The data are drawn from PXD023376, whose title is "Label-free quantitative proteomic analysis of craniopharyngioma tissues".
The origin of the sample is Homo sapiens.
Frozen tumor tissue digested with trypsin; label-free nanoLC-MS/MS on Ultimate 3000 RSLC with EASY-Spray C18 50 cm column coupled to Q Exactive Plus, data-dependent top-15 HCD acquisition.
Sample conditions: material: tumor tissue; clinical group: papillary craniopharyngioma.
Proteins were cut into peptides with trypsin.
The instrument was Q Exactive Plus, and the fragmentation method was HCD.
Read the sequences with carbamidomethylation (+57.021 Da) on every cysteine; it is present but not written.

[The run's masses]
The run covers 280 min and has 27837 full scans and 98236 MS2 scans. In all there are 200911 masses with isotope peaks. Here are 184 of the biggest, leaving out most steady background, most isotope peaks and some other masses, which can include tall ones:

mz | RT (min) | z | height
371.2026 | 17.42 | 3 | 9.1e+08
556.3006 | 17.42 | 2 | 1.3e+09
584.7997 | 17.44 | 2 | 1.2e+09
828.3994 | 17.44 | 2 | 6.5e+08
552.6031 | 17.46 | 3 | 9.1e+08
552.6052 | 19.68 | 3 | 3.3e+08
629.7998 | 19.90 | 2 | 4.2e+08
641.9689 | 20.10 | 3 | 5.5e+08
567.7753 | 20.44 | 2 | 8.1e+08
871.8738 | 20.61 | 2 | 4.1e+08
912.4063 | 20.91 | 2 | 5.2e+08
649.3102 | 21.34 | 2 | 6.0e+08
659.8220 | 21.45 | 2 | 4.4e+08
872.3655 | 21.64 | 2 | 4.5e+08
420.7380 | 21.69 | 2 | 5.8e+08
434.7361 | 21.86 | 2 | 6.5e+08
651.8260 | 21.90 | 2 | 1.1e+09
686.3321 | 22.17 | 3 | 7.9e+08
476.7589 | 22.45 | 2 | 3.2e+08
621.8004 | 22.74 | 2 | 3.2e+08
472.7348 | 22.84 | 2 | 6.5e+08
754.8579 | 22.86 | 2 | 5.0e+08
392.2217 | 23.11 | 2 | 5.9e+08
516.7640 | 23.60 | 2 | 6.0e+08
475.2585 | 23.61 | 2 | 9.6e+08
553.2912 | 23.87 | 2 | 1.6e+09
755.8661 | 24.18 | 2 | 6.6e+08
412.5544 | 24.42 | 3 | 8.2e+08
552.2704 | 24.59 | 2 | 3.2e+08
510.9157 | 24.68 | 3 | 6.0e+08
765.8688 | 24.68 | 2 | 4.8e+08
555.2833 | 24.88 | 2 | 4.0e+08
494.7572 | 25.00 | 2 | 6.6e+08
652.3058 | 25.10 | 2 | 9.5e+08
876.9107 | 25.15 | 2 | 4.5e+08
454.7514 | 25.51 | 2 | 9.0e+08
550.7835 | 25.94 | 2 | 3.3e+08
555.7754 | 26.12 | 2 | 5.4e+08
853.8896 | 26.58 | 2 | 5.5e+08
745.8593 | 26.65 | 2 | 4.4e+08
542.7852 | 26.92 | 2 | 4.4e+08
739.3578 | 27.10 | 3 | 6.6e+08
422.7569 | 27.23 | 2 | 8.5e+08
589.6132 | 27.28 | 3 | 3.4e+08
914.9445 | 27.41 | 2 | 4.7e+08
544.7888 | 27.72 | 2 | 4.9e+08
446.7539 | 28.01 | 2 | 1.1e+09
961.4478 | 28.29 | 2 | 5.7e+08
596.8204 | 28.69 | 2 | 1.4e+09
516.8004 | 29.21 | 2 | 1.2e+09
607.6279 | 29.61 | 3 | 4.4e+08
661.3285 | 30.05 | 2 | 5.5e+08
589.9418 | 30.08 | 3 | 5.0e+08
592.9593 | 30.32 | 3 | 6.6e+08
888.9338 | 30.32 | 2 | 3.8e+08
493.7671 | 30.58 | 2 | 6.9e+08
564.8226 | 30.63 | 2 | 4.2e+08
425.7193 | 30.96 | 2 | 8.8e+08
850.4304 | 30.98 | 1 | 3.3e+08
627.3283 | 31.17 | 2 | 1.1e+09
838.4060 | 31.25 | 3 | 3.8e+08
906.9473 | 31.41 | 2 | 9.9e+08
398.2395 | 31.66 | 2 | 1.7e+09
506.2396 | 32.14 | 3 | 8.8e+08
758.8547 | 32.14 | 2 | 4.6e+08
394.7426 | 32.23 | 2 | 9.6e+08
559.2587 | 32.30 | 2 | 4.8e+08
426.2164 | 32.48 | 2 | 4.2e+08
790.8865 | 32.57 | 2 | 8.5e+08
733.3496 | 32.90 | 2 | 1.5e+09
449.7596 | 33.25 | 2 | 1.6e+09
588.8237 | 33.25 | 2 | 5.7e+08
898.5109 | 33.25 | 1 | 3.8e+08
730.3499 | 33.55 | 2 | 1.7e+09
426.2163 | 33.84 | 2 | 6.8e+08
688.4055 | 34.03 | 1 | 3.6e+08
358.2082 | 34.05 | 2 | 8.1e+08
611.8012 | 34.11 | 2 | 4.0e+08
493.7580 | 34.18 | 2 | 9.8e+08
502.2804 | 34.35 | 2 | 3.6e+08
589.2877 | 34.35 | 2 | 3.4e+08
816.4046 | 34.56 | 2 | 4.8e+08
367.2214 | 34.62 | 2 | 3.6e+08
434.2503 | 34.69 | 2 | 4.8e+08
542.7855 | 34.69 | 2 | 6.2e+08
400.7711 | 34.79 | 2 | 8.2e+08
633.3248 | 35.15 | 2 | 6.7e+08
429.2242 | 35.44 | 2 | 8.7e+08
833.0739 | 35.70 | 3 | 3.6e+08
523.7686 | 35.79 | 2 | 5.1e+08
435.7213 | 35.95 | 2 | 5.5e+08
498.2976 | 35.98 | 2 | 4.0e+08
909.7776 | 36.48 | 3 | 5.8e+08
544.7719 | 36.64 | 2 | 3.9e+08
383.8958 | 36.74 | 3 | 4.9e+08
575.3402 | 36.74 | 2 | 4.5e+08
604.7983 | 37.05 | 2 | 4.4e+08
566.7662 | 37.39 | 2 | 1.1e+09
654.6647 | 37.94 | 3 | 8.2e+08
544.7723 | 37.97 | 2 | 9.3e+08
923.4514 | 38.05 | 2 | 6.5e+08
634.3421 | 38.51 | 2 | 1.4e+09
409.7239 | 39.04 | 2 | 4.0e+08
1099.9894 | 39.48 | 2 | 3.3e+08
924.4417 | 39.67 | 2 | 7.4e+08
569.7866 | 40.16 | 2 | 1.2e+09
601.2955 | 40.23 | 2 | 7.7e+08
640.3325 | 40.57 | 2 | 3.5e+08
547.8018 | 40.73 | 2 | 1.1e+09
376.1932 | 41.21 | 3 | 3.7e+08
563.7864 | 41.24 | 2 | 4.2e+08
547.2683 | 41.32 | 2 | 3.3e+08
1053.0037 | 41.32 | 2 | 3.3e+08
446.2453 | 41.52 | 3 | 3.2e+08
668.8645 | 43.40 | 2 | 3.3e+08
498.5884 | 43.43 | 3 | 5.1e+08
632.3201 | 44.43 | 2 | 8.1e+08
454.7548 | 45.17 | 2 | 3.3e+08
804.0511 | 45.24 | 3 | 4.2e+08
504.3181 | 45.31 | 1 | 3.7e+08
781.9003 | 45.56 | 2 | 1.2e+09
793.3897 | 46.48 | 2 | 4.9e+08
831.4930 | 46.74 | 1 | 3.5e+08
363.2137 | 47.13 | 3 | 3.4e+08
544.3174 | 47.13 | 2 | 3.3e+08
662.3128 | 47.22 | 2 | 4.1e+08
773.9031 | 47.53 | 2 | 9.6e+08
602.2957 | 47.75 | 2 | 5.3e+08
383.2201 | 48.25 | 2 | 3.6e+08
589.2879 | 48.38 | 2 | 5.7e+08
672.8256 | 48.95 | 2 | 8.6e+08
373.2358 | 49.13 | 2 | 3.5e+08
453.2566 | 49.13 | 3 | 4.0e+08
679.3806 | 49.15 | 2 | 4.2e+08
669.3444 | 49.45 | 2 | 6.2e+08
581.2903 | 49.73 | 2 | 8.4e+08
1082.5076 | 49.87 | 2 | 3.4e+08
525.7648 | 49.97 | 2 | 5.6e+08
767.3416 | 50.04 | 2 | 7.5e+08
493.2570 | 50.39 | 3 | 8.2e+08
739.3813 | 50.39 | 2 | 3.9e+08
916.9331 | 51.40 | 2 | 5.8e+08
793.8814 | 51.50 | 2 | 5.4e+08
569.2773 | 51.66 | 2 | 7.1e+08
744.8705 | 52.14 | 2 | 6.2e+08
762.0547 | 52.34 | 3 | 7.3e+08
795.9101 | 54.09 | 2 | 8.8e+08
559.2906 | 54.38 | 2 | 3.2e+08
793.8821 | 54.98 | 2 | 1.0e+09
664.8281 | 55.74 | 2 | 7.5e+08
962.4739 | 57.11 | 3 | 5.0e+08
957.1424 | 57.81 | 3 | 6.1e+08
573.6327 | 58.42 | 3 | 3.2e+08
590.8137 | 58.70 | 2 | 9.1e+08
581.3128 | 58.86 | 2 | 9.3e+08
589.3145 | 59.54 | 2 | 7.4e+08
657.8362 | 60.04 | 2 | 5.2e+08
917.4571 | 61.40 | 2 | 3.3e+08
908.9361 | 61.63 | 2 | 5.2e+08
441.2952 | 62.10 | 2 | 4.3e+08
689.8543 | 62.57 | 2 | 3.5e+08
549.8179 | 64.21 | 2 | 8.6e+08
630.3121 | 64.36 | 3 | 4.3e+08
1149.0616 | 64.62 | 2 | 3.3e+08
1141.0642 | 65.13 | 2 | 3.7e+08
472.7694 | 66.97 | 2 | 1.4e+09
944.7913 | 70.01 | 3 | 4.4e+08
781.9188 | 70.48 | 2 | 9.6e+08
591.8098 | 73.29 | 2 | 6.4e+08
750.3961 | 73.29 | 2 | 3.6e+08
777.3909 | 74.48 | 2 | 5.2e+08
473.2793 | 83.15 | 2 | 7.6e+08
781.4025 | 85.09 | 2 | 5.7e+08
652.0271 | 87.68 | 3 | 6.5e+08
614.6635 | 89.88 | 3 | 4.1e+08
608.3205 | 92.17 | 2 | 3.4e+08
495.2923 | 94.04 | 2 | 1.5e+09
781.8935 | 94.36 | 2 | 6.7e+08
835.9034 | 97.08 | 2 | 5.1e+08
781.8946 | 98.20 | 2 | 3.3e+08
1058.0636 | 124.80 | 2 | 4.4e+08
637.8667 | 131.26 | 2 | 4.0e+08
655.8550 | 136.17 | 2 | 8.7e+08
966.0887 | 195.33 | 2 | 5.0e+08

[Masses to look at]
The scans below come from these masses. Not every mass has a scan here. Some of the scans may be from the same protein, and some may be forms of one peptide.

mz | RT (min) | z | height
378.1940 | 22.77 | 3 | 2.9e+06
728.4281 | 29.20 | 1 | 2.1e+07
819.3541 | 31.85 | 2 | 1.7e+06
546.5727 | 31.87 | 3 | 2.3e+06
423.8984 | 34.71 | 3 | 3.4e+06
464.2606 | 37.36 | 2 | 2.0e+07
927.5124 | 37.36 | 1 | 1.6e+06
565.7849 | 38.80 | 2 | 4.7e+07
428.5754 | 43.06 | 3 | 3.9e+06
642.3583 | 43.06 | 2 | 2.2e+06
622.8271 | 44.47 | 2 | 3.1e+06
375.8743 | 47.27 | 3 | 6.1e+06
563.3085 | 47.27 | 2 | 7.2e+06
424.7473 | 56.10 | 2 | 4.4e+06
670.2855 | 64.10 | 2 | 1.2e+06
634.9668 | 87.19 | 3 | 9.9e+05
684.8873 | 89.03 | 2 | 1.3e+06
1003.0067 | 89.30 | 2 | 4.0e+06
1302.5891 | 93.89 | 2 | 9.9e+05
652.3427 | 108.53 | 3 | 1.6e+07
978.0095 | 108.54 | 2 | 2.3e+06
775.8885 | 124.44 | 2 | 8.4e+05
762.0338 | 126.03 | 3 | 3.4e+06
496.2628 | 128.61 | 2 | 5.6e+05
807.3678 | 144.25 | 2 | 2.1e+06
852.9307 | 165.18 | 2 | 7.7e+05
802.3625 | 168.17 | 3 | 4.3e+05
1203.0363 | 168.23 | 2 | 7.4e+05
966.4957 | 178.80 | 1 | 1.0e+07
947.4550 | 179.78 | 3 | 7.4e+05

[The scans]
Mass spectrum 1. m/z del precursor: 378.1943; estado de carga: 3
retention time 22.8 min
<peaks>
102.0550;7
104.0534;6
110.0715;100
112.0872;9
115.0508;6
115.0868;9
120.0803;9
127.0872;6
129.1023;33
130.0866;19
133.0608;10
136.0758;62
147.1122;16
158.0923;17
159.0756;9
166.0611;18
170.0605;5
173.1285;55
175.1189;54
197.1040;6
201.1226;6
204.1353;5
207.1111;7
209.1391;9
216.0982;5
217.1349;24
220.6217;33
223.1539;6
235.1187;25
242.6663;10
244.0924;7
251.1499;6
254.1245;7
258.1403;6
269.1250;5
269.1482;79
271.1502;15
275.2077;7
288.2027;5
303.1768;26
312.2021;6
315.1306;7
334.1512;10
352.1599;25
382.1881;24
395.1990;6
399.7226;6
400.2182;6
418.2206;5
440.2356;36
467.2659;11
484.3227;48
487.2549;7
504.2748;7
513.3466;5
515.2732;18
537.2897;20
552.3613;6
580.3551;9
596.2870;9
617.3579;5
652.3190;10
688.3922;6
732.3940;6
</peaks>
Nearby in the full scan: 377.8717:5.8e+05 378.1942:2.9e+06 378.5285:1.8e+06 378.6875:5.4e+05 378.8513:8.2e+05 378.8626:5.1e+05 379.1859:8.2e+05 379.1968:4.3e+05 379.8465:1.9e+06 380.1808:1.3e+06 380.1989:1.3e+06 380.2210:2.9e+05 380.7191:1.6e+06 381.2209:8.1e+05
Sequences that fit:
#1 MLHVDPHQR 0.99
From: Ribosomal protein S6 kinase alpha-3 (RPS6KA3, P51812) (or a close relative)
Assigned peaks: 175.1189 [y1+], 303.1768 [y2+], 440.2356 [y3+], 220.6217 [y3++], 537.2897 [y4+], 269.1482 [y4++], 652.3190 [y5+], 382.1881 [b3+], 596.2870 [b5+], 158.0923 [y1-NH3+], 217.1349 [a2+], 223.1539 [int(LH-CO)], 235.1187 [int(PH)], 251.1499 [int(LH)], 352.1599 [int(HVD)], 104.0534 [imm M], 110.0715 [imm H], 112.0872 [imm R-NH3]

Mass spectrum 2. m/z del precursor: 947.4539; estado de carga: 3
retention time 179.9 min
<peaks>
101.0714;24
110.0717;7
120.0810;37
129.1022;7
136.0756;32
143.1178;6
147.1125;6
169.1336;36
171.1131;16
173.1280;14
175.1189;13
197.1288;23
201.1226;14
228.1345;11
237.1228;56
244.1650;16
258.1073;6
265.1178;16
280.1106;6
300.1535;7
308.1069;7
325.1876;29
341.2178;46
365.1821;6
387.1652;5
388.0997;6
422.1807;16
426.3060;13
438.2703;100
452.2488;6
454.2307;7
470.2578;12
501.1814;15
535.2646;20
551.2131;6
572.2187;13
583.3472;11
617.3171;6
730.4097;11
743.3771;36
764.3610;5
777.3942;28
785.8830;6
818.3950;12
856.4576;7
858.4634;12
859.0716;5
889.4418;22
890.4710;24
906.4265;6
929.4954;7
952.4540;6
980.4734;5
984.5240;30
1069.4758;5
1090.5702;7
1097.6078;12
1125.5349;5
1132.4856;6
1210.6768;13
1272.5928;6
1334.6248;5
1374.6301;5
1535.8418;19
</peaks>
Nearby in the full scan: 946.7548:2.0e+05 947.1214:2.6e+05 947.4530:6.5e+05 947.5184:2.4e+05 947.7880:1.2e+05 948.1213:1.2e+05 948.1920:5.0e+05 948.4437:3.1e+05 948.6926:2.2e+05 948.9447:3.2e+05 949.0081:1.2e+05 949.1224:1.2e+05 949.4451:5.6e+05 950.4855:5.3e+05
Sequences that fit:
#1 TYPVQEYFLEDCIQMTHFVPPPK with an M+1 precursor 0.55
#2 TYPVQEYFLEDCIQ(+0.98)MTHFVPPPK 0.20
From: ATP-dependent RNA helicase A (DHX9, Q08211), if the peptide is right
Assigned peaks, taking the likeliest candidate: 147.1125 [y1+], 244.1650 [y2+], 341.2178 [y3+], 171.1131 [y3++], 438.2703 [y4+], 265.1178 [b2+], 129.1022 [y1-H2O+], 1069.4758 [b17-H2O++], 237.1228 [a2+], 325.1876 [int(PVQ)], 454.2307 [int(PVQE)], 764.3610 [int(PVQEYF)], 101.0714 [imm Q], 110.0717 [imm H], 120.0810 [imm F], 136.0756 [imm Y]

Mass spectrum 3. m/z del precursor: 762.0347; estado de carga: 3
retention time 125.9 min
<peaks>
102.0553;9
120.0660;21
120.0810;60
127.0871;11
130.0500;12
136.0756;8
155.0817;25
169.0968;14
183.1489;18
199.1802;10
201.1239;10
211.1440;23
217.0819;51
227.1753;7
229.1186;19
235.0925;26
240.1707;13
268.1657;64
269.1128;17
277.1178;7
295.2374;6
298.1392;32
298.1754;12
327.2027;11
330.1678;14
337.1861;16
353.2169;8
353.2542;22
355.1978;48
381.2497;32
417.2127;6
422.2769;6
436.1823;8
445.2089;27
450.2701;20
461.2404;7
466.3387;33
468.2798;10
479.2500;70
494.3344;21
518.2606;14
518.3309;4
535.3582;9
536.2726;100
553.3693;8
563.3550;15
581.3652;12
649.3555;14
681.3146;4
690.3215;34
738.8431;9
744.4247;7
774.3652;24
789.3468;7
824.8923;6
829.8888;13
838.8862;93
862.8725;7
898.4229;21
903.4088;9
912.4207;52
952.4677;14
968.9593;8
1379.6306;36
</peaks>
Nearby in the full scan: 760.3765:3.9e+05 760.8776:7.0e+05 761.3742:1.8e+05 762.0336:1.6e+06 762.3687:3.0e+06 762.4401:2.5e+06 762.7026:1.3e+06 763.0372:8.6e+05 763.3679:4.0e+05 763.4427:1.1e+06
Sequences that fit:
#1 VSGQGLHEGHTFEPAEFIIDT 0.90
From: Filamin-A (FLNA, P21333)
Assigned peaks: 120.0660 [y1+], 235.0925 [y2+], 1379.6306 [b13+], 690.3215 [b13++], 738.8431 [b14++], 774.3652 [b15++], 838.8862 [b16++], 912.4207 [b17++], 968.9593 [b18++], 102.0553 [y1-H2O+], 217.0819 [y2-H2O+], 330.1678 [y3-H2O+], 169.0968 [b2-H2O+], 681.3146 [b13-H2O++], 829.8888 [b16-H2O++], 903.4088 [b17-H2O++], 298.1392 [int(EPA)], 445.2089 [int(FEPA)], 461.2404 [int(AEFI)], 120.0810 [imm F]

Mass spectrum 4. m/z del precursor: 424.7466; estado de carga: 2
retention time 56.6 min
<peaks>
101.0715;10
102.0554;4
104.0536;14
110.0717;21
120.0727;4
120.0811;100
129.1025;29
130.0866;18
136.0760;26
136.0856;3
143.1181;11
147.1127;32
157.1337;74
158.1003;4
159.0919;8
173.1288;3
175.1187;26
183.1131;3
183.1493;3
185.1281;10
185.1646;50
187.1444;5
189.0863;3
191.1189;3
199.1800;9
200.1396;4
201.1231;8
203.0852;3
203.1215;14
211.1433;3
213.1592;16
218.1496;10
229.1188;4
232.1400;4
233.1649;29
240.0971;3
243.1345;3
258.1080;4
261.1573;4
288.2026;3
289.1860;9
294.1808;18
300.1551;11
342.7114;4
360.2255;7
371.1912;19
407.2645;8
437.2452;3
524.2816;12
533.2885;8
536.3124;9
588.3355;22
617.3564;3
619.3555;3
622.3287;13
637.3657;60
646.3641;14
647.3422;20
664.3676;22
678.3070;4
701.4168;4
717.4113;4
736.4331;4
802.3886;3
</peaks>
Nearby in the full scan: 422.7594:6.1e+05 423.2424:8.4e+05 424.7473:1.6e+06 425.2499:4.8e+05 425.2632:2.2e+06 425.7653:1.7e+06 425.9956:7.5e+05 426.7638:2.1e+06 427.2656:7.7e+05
Sequences that fit:
#1 FIDIAAAK 0.99
From: DnaJ homolog subfamily C member 3 (DNAJC3, Q13217)
Assigned peaks: 147.1127 [y1+], 218.1496 [y2+], 289.1860 [y3+], 360.2255 [y4+], 588.3355 [y6+], 701.4168 [y7+], 261.1573 [b2+], 129.1025 [y1-H2O+], 130.0866 [y1-NH3+], 200.1396 [y2-H2O+], 201.1231 [y2-NH3+], 233.1649 [a2+], 300.1551 [int(DIA)], 371.1912 [int(DIAA)], 120.0811 [imm F]

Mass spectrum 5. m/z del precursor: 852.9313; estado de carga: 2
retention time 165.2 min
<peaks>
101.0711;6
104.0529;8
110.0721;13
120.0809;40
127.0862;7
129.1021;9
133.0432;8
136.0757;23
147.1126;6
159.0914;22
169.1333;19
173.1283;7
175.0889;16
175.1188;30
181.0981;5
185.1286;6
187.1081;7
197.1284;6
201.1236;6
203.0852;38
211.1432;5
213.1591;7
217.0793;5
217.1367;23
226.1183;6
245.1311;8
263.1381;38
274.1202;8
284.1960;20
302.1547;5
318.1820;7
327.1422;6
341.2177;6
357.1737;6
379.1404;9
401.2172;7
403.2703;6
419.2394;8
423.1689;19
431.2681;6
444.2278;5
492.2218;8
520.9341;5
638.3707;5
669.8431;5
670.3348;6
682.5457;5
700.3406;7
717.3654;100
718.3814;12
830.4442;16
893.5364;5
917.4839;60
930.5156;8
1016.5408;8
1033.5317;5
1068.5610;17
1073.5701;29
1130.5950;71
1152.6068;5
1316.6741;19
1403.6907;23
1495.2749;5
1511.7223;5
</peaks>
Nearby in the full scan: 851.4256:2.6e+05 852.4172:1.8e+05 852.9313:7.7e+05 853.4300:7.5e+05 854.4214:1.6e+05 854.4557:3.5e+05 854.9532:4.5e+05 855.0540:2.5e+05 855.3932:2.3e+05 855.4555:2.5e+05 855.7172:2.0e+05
Sequences that fit:
#1 AMVSWGGVSIPNSPFR 0.99
From: Filamin-A (FLNA, P21333)
Assigned peaks: 175.1188 [y1+], 419.2394 [y3+], 717.3654 [y6+], 830.4442 [y7+], 917.4839 [y8+], 1016.5408 [y9+], 1073.5701 [y10+], 1130.5950 [y11+], 1316.6741 [y12+], 1403.6907 [y13+], 203.0852 [b2+], 302.1547 [b3+], 700.3406 [y6-NH3+], 175.0889 [a2+], 173.1283 [int(SI-CO)], 187.1081 [int(VS)], 201.1236 [int(SI)], 211.1432 [int(IP)], 274.1202 [int(SW)], 104.0529 [imm M], 120.0809 [imm F], 159.0914 [imm W]

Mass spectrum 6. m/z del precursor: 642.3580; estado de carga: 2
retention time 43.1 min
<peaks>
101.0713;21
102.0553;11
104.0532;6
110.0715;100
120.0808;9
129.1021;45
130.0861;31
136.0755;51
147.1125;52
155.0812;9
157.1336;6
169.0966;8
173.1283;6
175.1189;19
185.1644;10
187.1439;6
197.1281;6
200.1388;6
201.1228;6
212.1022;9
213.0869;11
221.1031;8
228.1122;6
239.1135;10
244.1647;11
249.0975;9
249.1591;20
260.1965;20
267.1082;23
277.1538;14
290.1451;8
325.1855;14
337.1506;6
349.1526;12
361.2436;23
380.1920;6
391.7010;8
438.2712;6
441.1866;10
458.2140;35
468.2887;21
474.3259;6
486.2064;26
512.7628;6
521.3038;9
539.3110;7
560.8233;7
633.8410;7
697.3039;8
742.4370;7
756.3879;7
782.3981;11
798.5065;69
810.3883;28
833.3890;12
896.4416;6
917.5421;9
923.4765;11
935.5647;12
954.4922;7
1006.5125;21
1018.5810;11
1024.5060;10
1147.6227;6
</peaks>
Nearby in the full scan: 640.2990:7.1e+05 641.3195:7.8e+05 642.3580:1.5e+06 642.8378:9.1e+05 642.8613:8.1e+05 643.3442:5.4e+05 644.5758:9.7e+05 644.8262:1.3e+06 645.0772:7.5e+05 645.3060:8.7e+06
Sequences that fit:
#1 YGQHPNIITLK 0.99
From: Ribosomal protein S6 kinase alpha-3 (RPS6KA3, P51812) (or a close relative)
Assigned peaks: 147.1125 [y1+], 260.1965 [y2+], 361.2436 [y3+], 474.3259 [y4+], 798.5065 [y7+], 935.5647 [y8+], 468.2887 [y8++], 560.8233 [y10++], 349.1526 [b3+], 486.2064 [b4+], 697.3039 [b6+], 810.3883 [b7+], 923.4765 [b8+], 512.7628 [b9++], 129.1021 [y1-H2O+], 130.0861 [y1-NH3+], 1006.5125 [b9-H2O+], 458.2140 [a4+], 633.8410 [precursor-NH3++], 212.1022 [int(PN)], 325.1855 [int(PNI)], 438.2712 [int(PNII)], 101.0713 [imm Q], 110.0715 [imm H], 136.0755 [imm Y]
Probable second peptide in the scan: HETLTSLNLEK/2 at m/z 642.85, with 267.1082 [b2+], 782.3981 [b7+], 896.4416 [b8+], 1018.5810 [y9+], 1147.6227 [y10+]

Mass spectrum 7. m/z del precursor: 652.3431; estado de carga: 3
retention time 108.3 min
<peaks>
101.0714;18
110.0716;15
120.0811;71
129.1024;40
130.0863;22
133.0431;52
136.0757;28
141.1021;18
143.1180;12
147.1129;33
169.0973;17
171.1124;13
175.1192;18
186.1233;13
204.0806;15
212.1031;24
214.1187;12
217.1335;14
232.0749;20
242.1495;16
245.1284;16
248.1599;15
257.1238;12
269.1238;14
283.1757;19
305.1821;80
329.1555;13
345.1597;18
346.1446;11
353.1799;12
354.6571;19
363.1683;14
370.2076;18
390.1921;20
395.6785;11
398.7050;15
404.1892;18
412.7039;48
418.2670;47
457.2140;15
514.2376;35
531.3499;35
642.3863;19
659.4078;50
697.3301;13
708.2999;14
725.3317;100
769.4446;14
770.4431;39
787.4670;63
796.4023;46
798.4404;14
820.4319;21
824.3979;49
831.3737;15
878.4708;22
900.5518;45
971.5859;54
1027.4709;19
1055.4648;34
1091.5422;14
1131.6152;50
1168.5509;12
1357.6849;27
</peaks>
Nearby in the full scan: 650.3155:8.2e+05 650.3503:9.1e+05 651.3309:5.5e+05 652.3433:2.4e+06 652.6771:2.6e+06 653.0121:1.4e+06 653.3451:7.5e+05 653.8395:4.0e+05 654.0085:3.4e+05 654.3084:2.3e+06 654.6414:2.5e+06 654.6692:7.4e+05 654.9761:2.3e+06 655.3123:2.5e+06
Sequences that fit:
#1 GRDQGPNVCALQQILGTK 0.99
From: Periostin (POSTN, Q15063)
Assigned peaks: 147.1129 [y1+], 248.1599 [y2+], 305.1821 [y3+], 418.2670 [y4+], 531.3499 [y5+], 659.4078 [y6+], 787.4670 [y7+], 900.5518 [y8+], 971.5859 [y9+], 1131.6152 [y10+], 329.1555 [b3+], 457.2140 [b4+], 514.2376 [b5+], 725.3317 [b7+], 363.1683 [b7++], 824.3979 [b8+], 412.7039 [b8++], 1055.4648 [b10+], 1168.5509 [b11+], 129.1024 [y1-H2O+], 130.0863 [y1-NH3+], 642.3863 [y6-NH3+], 770.4431 [y7-NH3+], 708.2999 [b7-NH3+], 354.6571 [b7-NH3++], 404.1892 [b8-NH3++], 796.4023 [a8+], 1027.4709 [a10+], 143.1180 [int(LG-CO)], 171.1124 [int(LG)], 186.1233 [int(NV-CO)], 204.0806 [int(CA-CO)], 212.1031 [int(PN)], 214.1187 [int(NV)], 232.0749 [int(CA)], 242.1495 [int(LQ)], 257.1238 [int(QQ)], 269.1238 [int(GPN)], 345.1597 [int(CAL)], 370.2076 [int(LQQ)], 101.0714 [imm Q], 133.0431 [imm C(cam)]

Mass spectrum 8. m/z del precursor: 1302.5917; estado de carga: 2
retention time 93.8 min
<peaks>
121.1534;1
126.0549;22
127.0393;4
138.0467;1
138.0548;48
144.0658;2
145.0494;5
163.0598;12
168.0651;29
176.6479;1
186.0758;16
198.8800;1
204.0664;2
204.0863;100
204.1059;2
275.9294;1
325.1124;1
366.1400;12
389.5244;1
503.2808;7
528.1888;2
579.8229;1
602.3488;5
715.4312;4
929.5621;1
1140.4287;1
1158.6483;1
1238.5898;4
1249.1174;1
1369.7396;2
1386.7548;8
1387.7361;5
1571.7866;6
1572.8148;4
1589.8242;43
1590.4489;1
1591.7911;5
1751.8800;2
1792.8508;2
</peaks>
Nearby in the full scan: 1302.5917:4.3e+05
Sequences that fit:
#1 EVN(+1216.42)DTLLVNELK with an M+1 precursor 0.90
From: Periostin (POSTN, Q15063)
Assigned peaks: 503.2808 [y4+], 602.3488 [y5+], 715.4312 [y6+], 929.5621 [y8+], 579.8229 [y10++], 138.0548 [HexNAc fragment], 144.0658 [HexNAc fragment], 168.0651 [HexNAc-2H2O], 186.0758 [HexNAc-H2O], 204.0863 [HexNAc], 366.1400 [HexHexNAc], 528.1888 [Hex2HexNAc], 1386.7548 [Y0+], 1589.8242 [Y1+]

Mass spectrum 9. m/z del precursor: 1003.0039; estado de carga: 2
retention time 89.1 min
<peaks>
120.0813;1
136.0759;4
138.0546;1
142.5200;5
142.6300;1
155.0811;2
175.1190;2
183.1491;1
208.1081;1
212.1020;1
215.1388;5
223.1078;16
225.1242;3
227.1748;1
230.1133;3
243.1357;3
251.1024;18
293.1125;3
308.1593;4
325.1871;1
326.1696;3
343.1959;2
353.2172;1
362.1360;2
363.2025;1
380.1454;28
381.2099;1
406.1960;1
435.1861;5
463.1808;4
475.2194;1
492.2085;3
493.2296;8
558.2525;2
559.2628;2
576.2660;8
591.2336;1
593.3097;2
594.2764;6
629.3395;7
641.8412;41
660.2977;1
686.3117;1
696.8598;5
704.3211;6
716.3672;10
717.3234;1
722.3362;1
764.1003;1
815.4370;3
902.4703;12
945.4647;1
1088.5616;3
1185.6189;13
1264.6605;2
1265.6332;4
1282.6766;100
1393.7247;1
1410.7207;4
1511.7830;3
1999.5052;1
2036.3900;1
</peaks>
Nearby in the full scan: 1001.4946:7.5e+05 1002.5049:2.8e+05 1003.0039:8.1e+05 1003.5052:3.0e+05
Sequences that fit:
#1 YESVMKTEPSIAEYTVR with an M+2 precursor 0.40
From: DnaJ homolog subfamily C member 3 (DNAJC3, Q13217), if the peptide is right
Assigned peaks: 175.1190 [y1+], 1393.7247 [y12+], 293.1125 [b2+], 380.1454 [b3+], 362.1360 [b3-H2O+], 136.0759 [imm Y]

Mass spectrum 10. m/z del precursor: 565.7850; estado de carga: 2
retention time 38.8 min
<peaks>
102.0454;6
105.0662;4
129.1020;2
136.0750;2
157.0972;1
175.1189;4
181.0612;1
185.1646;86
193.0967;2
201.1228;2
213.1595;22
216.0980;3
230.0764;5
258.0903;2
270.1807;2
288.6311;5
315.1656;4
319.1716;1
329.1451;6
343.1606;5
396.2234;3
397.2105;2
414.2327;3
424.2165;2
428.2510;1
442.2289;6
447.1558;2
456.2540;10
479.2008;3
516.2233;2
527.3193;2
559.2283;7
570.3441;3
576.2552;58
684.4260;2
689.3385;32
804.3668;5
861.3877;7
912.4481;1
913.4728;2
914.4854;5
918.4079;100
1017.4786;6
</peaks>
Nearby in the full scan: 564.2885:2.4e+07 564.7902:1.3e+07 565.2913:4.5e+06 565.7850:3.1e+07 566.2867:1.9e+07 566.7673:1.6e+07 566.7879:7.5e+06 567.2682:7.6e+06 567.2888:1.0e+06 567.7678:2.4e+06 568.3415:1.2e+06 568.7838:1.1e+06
Sequences that fit:
#1 LVGGDIPCSGR 0.99
From: Scavenger receptor cysteine-rich type 1 protein M130 (CD163, Q86VB7)
Assigned peaks: 175.1189 [y1+], 319.1716 [y3+], 479.2008 [y4+], 576.2552 [y5+], 288.6311 [y5++], 689.3385 [y6+], 804.3668 [y7+], 861.3877 [y8+], 918.4079 [y9+], 1017.4786 [y10+], 213.1595 [b2+], 270.1807 [b3+], 442.2289 [b5+], 559.2283 [y5-NH3+], 424.2165 [b5-H2O+], 185.1646 [a2+], 414.2327 [a5+], 129.1020 [int(VG-CO)], 157.0972 [int(VG)], 230.0764 [int(GGD)], 258.0903 [int(PC)], 329.1451 [int(VGGD)], 343.1606 [int(GGDI)]

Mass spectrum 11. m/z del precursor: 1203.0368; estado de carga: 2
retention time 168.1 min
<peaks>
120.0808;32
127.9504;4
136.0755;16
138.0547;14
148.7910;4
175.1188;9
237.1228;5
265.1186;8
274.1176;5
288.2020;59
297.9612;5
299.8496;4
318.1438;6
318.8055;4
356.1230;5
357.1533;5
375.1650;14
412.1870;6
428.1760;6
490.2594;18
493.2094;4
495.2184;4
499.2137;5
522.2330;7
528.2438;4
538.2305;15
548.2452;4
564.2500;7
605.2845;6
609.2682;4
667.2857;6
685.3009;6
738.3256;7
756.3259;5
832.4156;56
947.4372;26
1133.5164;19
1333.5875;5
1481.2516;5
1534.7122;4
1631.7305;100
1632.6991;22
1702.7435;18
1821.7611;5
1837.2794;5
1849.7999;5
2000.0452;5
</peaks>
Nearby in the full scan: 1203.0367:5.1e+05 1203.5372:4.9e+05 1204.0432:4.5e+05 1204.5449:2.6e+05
Sequences that fit:
#1 GSFTYFAPSNEAWDNLDSDIR 0.99
From: Periostin (POSTN, Q15063)
Assigned peaks: 175.1188 [y1+], 288.2020 [y2+], 490.2594 [y4+], 605.2845 [y5+], 832.4156 [y7+], 947.4372 [y8+], 1133.5164 [y9+], 1333.5875 [y11+], 1631.7305 [y14+], 1702.7435 [y15+], 1849.7999 [y16+], 274.1176 [b3-H2O+], 375.1650 [b4-H2O+], 538.2305 [b5-H2O+], 685.3009 [b6-H2O+], 756.3259 [b7-H2O+], 237.1228 [int(TY-CO)], 265.1186 [int(TY)], 412.1870 [int(FTY)], 428.1760 [int(PSNE)], 499.2137 [int(SFTY)], 120.0808 [imm F], 136.0755 [imm Y]

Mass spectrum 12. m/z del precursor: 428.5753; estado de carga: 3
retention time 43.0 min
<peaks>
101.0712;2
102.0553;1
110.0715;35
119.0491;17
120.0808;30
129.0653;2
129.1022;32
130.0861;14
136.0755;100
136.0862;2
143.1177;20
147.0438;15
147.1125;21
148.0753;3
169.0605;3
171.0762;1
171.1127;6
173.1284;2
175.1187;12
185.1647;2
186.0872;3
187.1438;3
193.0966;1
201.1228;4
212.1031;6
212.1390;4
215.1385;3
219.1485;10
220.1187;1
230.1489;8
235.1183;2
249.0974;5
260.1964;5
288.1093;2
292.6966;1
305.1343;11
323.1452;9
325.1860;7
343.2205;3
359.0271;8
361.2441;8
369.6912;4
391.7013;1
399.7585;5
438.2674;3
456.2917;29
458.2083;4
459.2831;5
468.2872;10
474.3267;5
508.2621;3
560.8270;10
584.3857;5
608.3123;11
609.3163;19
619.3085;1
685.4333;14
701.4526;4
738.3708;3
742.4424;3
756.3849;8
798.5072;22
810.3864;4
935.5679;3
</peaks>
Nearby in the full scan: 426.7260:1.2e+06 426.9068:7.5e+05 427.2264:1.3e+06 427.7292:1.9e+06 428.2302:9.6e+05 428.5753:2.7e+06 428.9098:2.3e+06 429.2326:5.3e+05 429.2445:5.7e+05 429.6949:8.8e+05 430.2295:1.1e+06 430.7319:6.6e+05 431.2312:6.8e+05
The same neutral mass as scan 6, in a different charge state and at about the same time. Recurring here: that scan's y1+, y2+, y3+, y4+, y7+, y8+, y8++ and y10++.
Sequences that fit:
#1 YGQHPNIITLK 0.99
From: Ribosomal protein S6 kinase alpha-3 (RPS6KA3, P51812) (or a close relative)
Assigned peaks: 147.1125 [y1+], 260.1964 [y2+], 361.2441 [y3+], 474.3267 [y4+], 701.4526 [y6+], 798.5072 [y7+], 399.7585 [y7++], 935.5679 [y8+], 468.2872 [y8++], 560.8270 [y10++], 810.3864 [b7+], 129.1022 [y1-H2O+], 130.0861 [y1-NH3+], 459.2831 [y8-H2O++], 193.0966 [a2+], 186.0872 [int(GQ)], 187.1438 [int(IT-CO)], 212.1031 [int(PN)], 215.1385 [int(IT)], 235.1183 [int(HP)], 323.1452 [int(GQH)], 325.1860 [int(PNI)], 438.2674 [int(PNII)], 101.0712 [imm Q], 110.0715 [imm H], 136.0755 [imm Y]

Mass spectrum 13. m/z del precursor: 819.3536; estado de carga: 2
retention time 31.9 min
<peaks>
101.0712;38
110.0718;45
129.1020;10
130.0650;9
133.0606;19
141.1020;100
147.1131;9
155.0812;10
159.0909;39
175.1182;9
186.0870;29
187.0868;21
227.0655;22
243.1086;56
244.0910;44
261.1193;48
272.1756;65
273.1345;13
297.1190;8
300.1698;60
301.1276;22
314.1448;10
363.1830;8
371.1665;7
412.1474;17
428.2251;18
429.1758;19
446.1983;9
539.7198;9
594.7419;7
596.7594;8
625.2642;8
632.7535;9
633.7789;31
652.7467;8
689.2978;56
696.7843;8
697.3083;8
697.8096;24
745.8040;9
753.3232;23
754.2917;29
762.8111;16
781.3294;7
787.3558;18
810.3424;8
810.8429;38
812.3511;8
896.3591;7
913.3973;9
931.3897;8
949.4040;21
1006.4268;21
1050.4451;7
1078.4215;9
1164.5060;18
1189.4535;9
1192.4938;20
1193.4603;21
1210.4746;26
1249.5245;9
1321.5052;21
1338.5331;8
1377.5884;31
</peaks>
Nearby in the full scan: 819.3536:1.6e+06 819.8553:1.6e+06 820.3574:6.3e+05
Sequences that fit:
#1 IWQCHSHGWGQQN 0.99
From: Scavenger receptor cysteine-rich type 1 protein M130 (CD163, Q86VB7)
Assigned peaks: 133.0606 [y1+], 261.1193 [y2+], 446.1983 [y4+], 689.2978 [y6+], 913.3973 [y8+], 1050.4451 [y9+], 1210.4746 [y10+], 1338.5331 [y11+], 762.8111 [y12++], 300.1698 [b2+], 428.2251 [b3+], 812.3511 [b6+], 949.4040 [b7+], 1006.4268 [b8+], 1192.4938 [b9+], 596.7594 [b9++], 1249.5245 [b10+], 625.2642 [b10++], 1377.5884 [b11+], 753.3232 [b12++], 243.1086 [y2-H2O+], 244.0910 [y2-NH3+], 371.1665 [y3-H2O+], 429.1758 [y4-NH3+], 896.3591 [y8-NH3+], 1193.4603 [y10-NH3+], 1321.5052 [y11-NH3+], 754.2917 [y12-NH3++], 931.3897 [b7-H2O+], 272.1756 [a2+], 1164.5060 [a9+], 810.3424 [precursor-H2O++], 810.8429 [precursor-NH3++], 186.0870 [int(GQ)], 301.1276 [int(GWG)], 314.1448 [int(GQQ)], 101.0712 [imm Q], 110.0718 [imm H], 159.0909 [imm W]

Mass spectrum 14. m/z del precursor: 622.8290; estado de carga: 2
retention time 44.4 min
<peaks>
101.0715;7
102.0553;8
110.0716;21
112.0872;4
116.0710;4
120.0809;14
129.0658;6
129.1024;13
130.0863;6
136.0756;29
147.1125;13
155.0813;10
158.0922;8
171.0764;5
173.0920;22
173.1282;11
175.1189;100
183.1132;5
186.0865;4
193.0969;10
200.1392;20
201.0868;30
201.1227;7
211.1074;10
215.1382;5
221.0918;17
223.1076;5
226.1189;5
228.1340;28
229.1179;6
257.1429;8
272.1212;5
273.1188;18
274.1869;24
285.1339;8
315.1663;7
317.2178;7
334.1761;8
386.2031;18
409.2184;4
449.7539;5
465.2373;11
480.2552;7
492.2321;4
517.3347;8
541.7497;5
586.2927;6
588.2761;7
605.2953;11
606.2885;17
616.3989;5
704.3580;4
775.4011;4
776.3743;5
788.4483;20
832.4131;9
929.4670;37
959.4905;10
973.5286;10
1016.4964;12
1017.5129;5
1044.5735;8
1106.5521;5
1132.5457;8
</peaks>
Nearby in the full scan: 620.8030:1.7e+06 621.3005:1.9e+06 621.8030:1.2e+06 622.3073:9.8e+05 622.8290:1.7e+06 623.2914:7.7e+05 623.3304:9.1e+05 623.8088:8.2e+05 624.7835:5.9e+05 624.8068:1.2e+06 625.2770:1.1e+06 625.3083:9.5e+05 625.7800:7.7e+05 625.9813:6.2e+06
Sequences that fit:
#1 AEAGQGDVSIGIK 0.99
From: Filamin-A (FLNA, P21333)
Assigned peaks: 147.1125 [y1+], 317.2178 [y3+], 517.3347 [y5+], 616.3989 [y6+], 788.4483 [y8+], 973.5286 [y10+], 1044.5735 [y11+], 201.0868 [b2+], 272.1212 [b3+], 129.1024 [y1-H2O+], 130.0863 [y1-NH3+], 449.7539 [y9-H2O++], 173.0920 [a2+], 101.0715 [imm Q], 102.0553 [imm E]

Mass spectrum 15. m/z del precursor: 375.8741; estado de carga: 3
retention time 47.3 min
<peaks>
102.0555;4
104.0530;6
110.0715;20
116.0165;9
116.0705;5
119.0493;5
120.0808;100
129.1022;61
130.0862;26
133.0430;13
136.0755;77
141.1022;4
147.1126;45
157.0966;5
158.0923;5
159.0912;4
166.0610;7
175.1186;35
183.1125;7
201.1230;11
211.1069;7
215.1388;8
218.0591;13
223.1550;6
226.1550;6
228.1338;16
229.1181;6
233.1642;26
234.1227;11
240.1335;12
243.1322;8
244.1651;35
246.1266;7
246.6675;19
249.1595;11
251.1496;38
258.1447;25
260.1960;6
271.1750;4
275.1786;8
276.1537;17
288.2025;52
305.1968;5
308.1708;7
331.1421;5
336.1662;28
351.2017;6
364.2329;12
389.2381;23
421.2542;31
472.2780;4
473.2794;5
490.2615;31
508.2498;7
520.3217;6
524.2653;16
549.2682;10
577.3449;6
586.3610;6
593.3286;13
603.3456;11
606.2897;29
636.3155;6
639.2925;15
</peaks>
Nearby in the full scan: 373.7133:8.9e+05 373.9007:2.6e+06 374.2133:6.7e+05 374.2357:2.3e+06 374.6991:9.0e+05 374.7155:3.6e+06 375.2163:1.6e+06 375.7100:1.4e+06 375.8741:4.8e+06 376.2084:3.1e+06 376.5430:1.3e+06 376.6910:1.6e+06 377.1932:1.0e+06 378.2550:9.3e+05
Sequences that fit:
#1 LHLGVGCLEK 0.99
From: CD180 antigen (CD180, Q99467)
Assigned peaks: 147.1126 [y1+], 276.1537 [y2+], 389.2381 [y3+], 549.2682 [y4+], 606.2897 [y5+], 251.1496 [b2+], 364.2329 [b3+], 421.2542 [b4+], 520.3217 [b5+], 577.3449 [b6+], 129.1022 [y1-H2O+], 130.0862 [y1-NH3+], 258.1447 [y2-H2O+], 223.1550 [a2+], 308.1708 [int(HLG)], 331.1421 [int(GCL)], 102.0555 [imm E], 110.0715 [imm H], 133.0430 [imm C(cam)]

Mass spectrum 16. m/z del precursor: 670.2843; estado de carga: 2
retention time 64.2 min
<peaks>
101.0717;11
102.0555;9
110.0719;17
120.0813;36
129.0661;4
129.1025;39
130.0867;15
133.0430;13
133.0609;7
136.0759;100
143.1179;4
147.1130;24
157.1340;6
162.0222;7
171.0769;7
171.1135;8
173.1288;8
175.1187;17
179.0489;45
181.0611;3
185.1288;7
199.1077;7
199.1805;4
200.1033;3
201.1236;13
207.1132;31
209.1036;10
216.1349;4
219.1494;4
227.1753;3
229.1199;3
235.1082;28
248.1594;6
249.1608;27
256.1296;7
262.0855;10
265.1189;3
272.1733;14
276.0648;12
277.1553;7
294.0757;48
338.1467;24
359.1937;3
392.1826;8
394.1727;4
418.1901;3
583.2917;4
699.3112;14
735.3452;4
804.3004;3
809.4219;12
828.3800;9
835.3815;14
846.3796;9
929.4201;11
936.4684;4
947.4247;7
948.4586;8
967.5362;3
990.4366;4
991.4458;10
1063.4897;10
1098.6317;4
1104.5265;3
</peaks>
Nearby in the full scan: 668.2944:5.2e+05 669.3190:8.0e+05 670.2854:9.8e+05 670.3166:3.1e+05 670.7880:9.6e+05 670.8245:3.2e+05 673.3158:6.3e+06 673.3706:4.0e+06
Sequences that fit:
#1 AHEPTYFTVDC 0.99
From: Filamin-A (FLNA, P21333)
Assigned peaks: 179.0489 [y1+], 294.0757 [y2+], 209.1036 [b2+], 338.1467 [b3+], 699.3112 [b6+], 846.3796 [b7+], 947.4247 [b8+], 276.0648 [y2-H2O+], 929.4201 [b8-H2O+], 171.1135 [int(PT-CO)], 173.1288 [int(TV-CO)], 199.1077 [int(PT)], 201.1236 [int(TV)], 265.1189 [int(TY)], 102.0555 [imm E], 110.0719 [imm H], 120.0813 [imm F], 133.0430 [imm C(cam)], 136.0759 [imm Y]

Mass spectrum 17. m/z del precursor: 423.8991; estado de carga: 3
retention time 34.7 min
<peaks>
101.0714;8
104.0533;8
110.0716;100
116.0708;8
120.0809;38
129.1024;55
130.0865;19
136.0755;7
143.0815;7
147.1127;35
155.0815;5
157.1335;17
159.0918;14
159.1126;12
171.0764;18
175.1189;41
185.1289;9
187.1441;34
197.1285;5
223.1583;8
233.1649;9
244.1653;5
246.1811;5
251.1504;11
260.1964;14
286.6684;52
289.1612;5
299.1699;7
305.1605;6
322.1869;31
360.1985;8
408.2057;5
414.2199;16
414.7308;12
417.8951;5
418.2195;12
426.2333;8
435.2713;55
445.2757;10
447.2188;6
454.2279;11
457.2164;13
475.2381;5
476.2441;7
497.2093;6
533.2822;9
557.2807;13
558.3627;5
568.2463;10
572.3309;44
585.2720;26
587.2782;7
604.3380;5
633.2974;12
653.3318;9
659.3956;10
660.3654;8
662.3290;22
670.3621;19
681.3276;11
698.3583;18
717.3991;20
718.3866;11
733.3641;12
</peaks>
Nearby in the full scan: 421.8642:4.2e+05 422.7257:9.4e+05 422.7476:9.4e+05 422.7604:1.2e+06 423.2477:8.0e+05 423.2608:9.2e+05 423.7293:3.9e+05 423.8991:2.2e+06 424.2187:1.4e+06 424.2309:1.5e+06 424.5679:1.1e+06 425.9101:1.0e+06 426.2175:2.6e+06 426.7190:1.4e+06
Sequences that fit:
#1 QGRN(+0.98)GAIHIFR 0.98
From: Periostin (POSTN, Q15063)
Assigned peaks: 175.1189 [y1+], 322.1869 [y2+], 435.2713 [y3+], 572.3309 [y4+], 286.6684 [y4++], 457.2164 [b4+], 585.2720 [b6+], 698.3583 [b7+], 305.1605 [y2-NH3+], 497.2093 [b5-NH3+], 568.2463 [b6-NH3+], 681.3276 [b7-NH3+], 101.0714 [a1+], 557.2807 [a6+], 670.3621 [a7+], 417.8951 [precursor-H2O+++], 157.1335 [int(AI-CO)], 185.1289 [int(AI)], 251.1504 [int(IH)], 110.0716 [imm H], 120.0809 [imm F]

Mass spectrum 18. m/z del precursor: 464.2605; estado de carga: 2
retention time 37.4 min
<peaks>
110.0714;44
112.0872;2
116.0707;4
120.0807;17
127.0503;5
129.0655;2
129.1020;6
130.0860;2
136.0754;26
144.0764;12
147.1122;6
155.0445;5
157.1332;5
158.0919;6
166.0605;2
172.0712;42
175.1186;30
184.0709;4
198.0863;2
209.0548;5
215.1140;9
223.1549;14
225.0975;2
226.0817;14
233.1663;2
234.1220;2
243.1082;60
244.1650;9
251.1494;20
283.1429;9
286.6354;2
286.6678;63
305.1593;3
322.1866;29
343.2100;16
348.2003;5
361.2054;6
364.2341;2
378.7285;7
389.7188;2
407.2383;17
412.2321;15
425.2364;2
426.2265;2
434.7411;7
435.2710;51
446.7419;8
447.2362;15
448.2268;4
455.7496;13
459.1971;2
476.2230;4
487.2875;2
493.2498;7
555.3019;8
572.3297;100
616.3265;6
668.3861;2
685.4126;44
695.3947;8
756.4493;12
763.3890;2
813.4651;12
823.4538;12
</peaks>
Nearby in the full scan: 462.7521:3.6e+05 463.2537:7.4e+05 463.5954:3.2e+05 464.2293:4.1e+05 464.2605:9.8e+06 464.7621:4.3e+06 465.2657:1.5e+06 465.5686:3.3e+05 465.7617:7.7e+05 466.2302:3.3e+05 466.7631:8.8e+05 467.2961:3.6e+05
Against scan 17, this peptide measures about 342.17 Da lighter. Recurring here: that scan's y1+, y2+, y3+, y4+ and y4++. Shifted by that mass: scan 17's b6+ to 243.1082 (b3+ here).
Sequences that fit:
#1 NGAIHIFR 0.99
From: Periostin (POSTN, Q15063)
Assigned peaks: 175.1186 [y1+], 322.1866 [y2+], 435.2710 [y3+], 572.3297 [y4+], 286.6678 [y4++], 685.4126 [y5+], 343.2100 [y5++], 756.4493 [y6+], 378.7285 [y6++], 813.4651 [y7+], 407.2383 [y7++], 172.0712 [b2+], 243.1082 [b3+], 493.2498 [b5+], 158.0919 [y1-NH3+], 305.1593 [y2-NH3+], 555.3019 [y4-NH3+], 668.3861 [y5-NH3+], 155.0445 [b2-NH3+], 225.0975 [b3-H2O+], 226.0817 [b3-NH3+], 476.2230 [b5-NH3+], 144.0764 [a2+], 215.1140 [a3+], 455.7496 [precursor-NH3++], 129.0655 [int(GA)], 223.1549 [int(IH-CO)], 251.1494 [int(IH)], 364.2341 [int(IHI)], 110.0714 [imm H], 112.0872 [imm R-NH3], 120.0807 [imm F]

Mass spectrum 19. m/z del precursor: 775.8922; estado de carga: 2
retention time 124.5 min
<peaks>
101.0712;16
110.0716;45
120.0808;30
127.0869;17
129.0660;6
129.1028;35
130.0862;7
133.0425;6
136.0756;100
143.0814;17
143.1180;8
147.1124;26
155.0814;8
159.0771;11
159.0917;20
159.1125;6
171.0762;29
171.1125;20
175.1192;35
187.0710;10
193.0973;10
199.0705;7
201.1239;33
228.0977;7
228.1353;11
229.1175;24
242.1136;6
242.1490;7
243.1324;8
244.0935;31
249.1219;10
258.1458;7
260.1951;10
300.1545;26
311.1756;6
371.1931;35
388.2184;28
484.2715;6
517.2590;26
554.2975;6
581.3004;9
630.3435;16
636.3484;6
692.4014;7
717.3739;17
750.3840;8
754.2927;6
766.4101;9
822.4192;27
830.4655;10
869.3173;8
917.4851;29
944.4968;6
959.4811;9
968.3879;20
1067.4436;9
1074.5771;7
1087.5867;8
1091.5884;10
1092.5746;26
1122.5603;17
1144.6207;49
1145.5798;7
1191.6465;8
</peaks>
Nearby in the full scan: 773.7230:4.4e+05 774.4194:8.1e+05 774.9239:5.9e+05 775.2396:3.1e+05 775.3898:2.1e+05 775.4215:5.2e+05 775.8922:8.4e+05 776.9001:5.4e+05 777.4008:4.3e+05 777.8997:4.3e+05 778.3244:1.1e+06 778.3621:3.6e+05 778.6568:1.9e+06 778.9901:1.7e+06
Sequences that fit:
#1 DAGYGGLSLSIEGPSK 0.99
From: Filamin-A (FLNA, P21333)
Assigned peaks: 147.1124 [y1+], 388.2184 [y4+], 517.2590 [y5+], 630.3435 [y6+], 717.3739 [y7+], 830.4655 [y8+], 917.4851 [y9+], 1087.5867 [y11+], 1144.6207 [y12+], 187.0710 [b2+], 244.0935 [b3+], 129.1028 [y1-H2O+], 130.0862 [y1-NH3+], 371.1931 [y4-NH3+], 159.0771 [a2+], 228.1353 [int(GGL)], 242.1136 [int(GPS)], 258.1458 [int(GLS)], 300.1545 [int(IEG)], 136.0756 [imm Y]

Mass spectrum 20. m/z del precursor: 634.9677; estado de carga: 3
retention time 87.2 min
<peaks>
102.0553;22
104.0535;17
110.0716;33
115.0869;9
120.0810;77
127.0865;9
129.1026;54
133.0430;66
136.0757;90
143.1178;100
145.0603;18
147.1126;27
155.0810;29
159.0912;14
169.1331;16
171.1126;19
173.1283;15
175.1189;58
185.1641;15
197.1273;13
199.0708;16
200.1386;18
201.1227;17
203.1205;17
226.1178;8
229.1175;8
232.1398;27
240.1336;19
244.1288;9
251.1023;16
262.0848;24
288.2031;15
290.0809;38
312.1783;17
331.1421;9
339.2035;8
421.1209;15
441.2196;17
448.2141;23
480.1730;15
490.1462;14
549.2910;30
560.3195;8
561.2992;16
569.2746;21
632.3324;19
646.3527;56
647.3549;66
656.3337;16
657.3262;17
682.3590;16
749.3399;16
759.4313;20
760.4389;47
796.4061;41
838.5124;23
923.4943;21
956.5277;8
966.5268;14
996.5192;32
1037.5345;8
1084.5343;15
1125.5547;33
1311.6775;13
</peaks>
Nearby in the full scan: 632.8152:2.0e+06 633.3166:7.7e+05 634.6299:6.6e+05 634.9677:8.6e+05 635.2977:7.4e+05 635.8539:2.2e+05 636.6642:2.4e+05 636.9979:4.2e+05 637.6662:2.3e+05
Sequences that fit:
#1 GLCEMSVESLNLQEHR with an M+1 precursor 0.99
From: CD180 antigen (CD180, Q99467)
Assigned peaks: 175.1189 [y1+], 312.1783 [y2+], 441.2196 [y3+], 569.2746 [y4+], 682.3590 [y5+], 796.4061 [y6+], 996.5192 [y8+], 1125.5547 [y9+], 1311.6775 [y11+], 656.3337 [y11++], 171.1126 [b2+], 331.1421 [b3+], 143.1178 [a2+], 421.1209 [int(CEM)], 102.0553 [imm E], 104.0535 [imm M], 110.0716 [imm H], 133.0430 [imm C(cam)]

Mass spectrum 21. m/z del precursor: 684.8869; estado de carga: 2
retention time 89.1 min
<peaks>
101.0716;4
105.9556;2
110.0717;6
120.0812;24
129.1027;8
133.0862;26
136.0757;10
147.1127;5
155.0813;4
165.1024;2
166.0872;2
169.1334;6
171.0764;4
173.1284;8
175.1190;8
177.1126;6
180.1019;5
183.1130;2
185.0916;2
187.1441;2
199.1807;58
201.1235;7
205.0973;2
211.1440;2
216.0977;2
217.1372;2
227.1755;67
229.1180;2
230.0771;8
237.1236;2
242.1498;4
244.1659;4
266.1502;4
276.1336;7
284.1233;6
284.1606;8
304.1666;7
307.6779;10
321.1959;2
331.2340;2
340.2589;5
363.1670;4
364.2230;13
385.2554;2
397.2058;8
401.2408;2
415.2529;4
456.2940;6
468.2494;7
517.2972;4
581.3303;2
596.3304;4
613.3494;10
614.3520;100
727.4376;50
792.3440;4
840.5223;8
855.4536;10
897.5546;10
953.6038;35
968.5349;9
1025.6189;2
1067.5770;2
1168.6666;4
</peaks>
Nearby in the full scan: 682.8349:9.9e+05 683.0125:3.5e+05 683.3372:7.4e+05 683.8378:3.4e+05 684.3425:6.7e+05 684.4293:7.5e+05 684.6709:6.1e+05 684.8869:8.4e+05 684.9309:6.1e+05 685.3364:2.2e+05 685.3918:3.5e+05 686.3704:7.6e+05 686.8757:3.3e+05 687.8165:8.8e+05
Sequences that fit:
#1 VTTVIQNPMPIR 0.90
From: B-cell receptor CD22 (CD22, P20273)
Assigned peaks: 175.1190 [y1+], 385.2554 [y3+], 613.3494 [y5+], 855.4536 [y7+], 968.5349 [y8+], 201.1235 [b2+], 401.2408 [b4+], 183.1130 [b2-H2O+], 284.1606 [b3-H2O+], 173.1284 [a2+], 101.0716 [imm Q]

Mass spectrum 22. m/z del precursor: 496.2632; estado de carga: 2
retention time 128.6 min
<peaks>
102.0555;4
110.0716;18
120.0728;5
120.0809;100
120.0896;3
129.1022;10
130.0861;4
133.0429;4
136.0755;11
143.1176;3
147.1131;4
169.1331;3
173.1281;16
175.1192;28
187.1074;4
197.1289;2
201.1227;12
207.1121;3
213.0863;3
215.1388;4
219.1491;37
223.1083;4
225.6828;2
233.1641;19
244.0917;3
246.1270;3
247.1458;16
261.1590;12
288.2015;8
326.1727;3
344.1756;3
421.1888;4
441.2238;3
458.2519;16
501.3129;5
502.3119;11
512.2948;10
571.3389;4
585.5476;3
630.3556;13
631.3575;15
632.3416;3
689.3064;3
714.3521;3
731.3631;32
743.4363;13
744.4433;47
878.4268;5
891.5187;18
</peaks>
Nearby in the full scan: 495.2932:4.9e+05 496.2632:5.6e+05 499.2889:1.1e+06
Sequences that fit:
#1 LFCIPWR 0.98
From: Interferon regulatory factor 5 (IRF5, Q13568)
Assigned peaks: 175.1192 [y1+], 458.2519 [y3+], 571.3389 [y4+], 731.3631 [y5+], 878.4268 [y6+], 261.1590 [b2+], 421.1888 [b3+], 344.1756 [y2-NH3+], 441.2238 [y3-NH3+], 714.3521 [y5-NH3+], 233.1641 [a2+], 120.0809 [imm F], 133.0429 [imm C(cam)]

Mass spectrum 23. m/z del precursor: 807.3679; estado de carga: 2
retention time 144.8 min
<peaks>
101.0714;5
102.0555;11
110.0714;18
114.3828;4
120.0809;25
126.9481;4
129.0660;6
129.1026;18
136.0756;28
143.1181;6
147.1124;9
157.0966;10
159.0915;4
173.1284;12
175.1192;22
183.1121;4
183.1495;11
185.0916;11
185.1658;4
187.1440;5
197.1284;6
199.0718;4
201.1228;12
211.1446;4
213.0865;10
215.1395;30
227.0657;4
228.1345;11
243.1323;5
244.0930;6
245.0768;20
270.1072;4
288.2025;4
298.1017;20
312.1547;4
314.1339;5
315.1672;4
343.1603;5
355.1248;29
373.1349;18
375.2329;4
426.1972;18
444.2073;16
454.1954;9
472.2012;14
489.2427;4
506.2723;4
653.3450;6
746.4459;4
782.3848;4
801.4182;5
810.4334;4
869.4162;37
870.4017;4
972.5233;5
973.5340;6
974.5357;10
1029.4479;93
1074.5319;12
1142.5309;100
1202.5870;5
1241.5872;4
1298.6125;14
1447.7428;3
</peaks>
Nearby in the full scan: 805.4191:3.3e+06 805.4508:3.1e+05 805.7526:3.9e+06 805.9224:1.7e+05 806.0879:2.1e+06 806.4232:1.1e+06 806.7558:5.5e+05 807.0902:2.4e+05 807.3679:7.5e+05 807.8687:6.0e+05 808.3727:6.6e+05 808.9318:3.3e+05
Sequences that fit:
#1 EDAGVICSEFMSLR 0.99
From: Scavenger receptor cysteine-rich type 1 protein M130 (CD163, Q86VB7)
Assigned peaks: 175.1192 [y1+], 288.2025 [y2+], 375.2329 [y3+], 506.2723 [y4+], 653.3450 [y5+], 782.3848 [y6+], 869.4162 [y7+], 1029.4479 [y8+], 1142.5309 [y9+], 1241.5872 [y10+], 1298.6125 [y11+], 245.0768 [b2+], 373.1349 [b4+], 472.2012 [b5+], 489.2427 [y4-NH3+], 227.0657 [b2-H2O+], 298.1017 [b3-H2O+], 355.1248 [b4-H2O+], 454.1954 [b5-H2O+], 102.0555 [a1+], 444.2073 [a5+], 101.0714 [int(AG-CO)], 129.0660 [int(AG)], 129.1026 [int(GV-CO)], 157.0966 [int(GV)], 173.1284 [int(SL-CO)], 183.1121 [int(SL-H2O)], 201.1228 [int(SL)], 228.1345 [int(AGV)], 244.0930 [int(DAG)], 343.1603 [int(DAGV)], 120.0809 [imm F]

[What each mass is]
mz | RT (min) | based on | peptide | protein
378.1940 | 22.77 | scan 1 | MLHVDPHQR | RPS6KA3 (or a close relative)
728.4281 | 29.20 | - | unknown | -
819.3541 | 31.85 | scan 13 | IWQCHSHGWGQQN | CD163
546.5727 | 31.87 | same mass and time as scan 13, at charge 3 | IWQCHSHGWGQQN | CD163
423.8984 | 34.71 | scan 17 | QGRN(+0.98)GAIHIFR | POSTN
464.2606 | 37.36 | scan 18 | NGAIHIFR | POSTN
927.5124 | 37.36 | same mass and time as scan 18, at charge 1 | NGAIHIFR | POSTN
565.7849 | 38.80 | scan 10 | LVGGDIPCSGR | CD163
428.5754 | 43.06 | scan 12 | YGQHPNIITLK | RPS6KA3 (or a close relative)
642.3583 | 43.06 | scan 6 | YGQHPNIITLK | RPS6KA3 (or a close relative)
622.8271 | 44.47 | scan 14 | AEAGQGDVSIGIK | FLNA
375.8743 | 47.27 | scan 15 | LHLGVGCLEK | CD180
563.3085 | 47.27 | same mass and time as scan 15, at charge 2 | LHLGVGCLEK | CD180
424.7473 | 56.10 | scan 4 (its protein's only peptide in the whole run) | FIDIAAAK | DNAJC3 (rests on one peptide)
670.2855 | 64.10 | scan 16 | AHEPTYFTVDC | FLNA
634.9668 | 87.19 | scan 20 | GLCEMSVESLNLQEHR with an M+1 precursor | CD180
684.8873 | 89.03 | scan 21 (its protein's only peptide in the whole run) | VTTVIQNPMPIR | CD22 (rests on one peptide)
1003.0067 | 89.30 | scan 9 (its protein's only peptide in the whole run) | YESVMKTEPSIAEYTVR with an M+2 precursor (only a guess) | DNAJC3, if the peptide is right (rests on one peptide)
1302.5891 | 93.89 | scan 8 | EVN(+1216.42)DTLLVNELK with an M+1 precursor | POSTN
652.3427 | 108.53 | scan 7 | GRDQGPNVCALQQILGTK | POSTN
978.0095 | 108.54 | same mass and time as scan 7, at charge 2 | GRDQGPNVCALQQILGTK | POSTN
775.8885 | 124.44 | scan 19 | DAGYGGLSLSIEGPSK | FLNA
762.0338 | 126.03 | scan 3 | VSGQGLHEGHTFEPAEFIIDT | FLNA
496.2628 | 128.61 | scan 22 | LFCIPWR | IRF5
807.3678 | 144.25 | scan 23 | EDAGVICSEFMSLR | CD163
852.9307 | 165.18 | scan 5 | AMVSWGGVSIPNSPFR | FLNA
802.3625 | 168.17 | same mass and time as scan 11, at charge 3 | GSFTYFAPSNEAWDNLDSDIR | POSTN
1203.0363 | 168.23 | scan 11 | GSFTYFAPSNEAWDNLDSDIR | POSTN
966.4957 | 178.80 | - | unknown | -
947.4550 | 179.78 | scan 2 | TYPVQEYFLEDCIQMTHFVPPPK with an M+1 precursor (uncertain) | DHX9, if the peptide is right

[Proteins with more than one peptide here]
- Scans 1, 6 and 12: 2 peptides of Ribosomal protein S6 kinase alpha-3 (RPS6KA3, P51812). These scans cover residues 470-480 and 659-667 of its 740 residues. Each could also come from a close relative.
- Scans 3, 5, 14, 16 and 19: 5 peptides of Filamin-A (FLNA, P21333). These scans cover residues 745-760, 786-809, 2052-2072 and 2074-2089 of its 2647 residues.
- Scans 7, 8, 11, 17 and 18: 5 peptides of Periostin (POSTN, Q15063). These scans cover residues 36-53, 130-150, 479-489 and 597-608 of its 836 residues.
- Scans 10, 13 and 23: 3 peptides of Scavenger receptor cysteine-rich type 1 protein M130 (CD163, Q86VB7). These scans cover residues 480-490, 795-807 and 812-825 of its 1156 residues.
- Scans 15 and 20: 2 peptides of CD180 antigen (CD180, Q99467). These scans cover residues 270-285 and 359-368 of its 661 residues.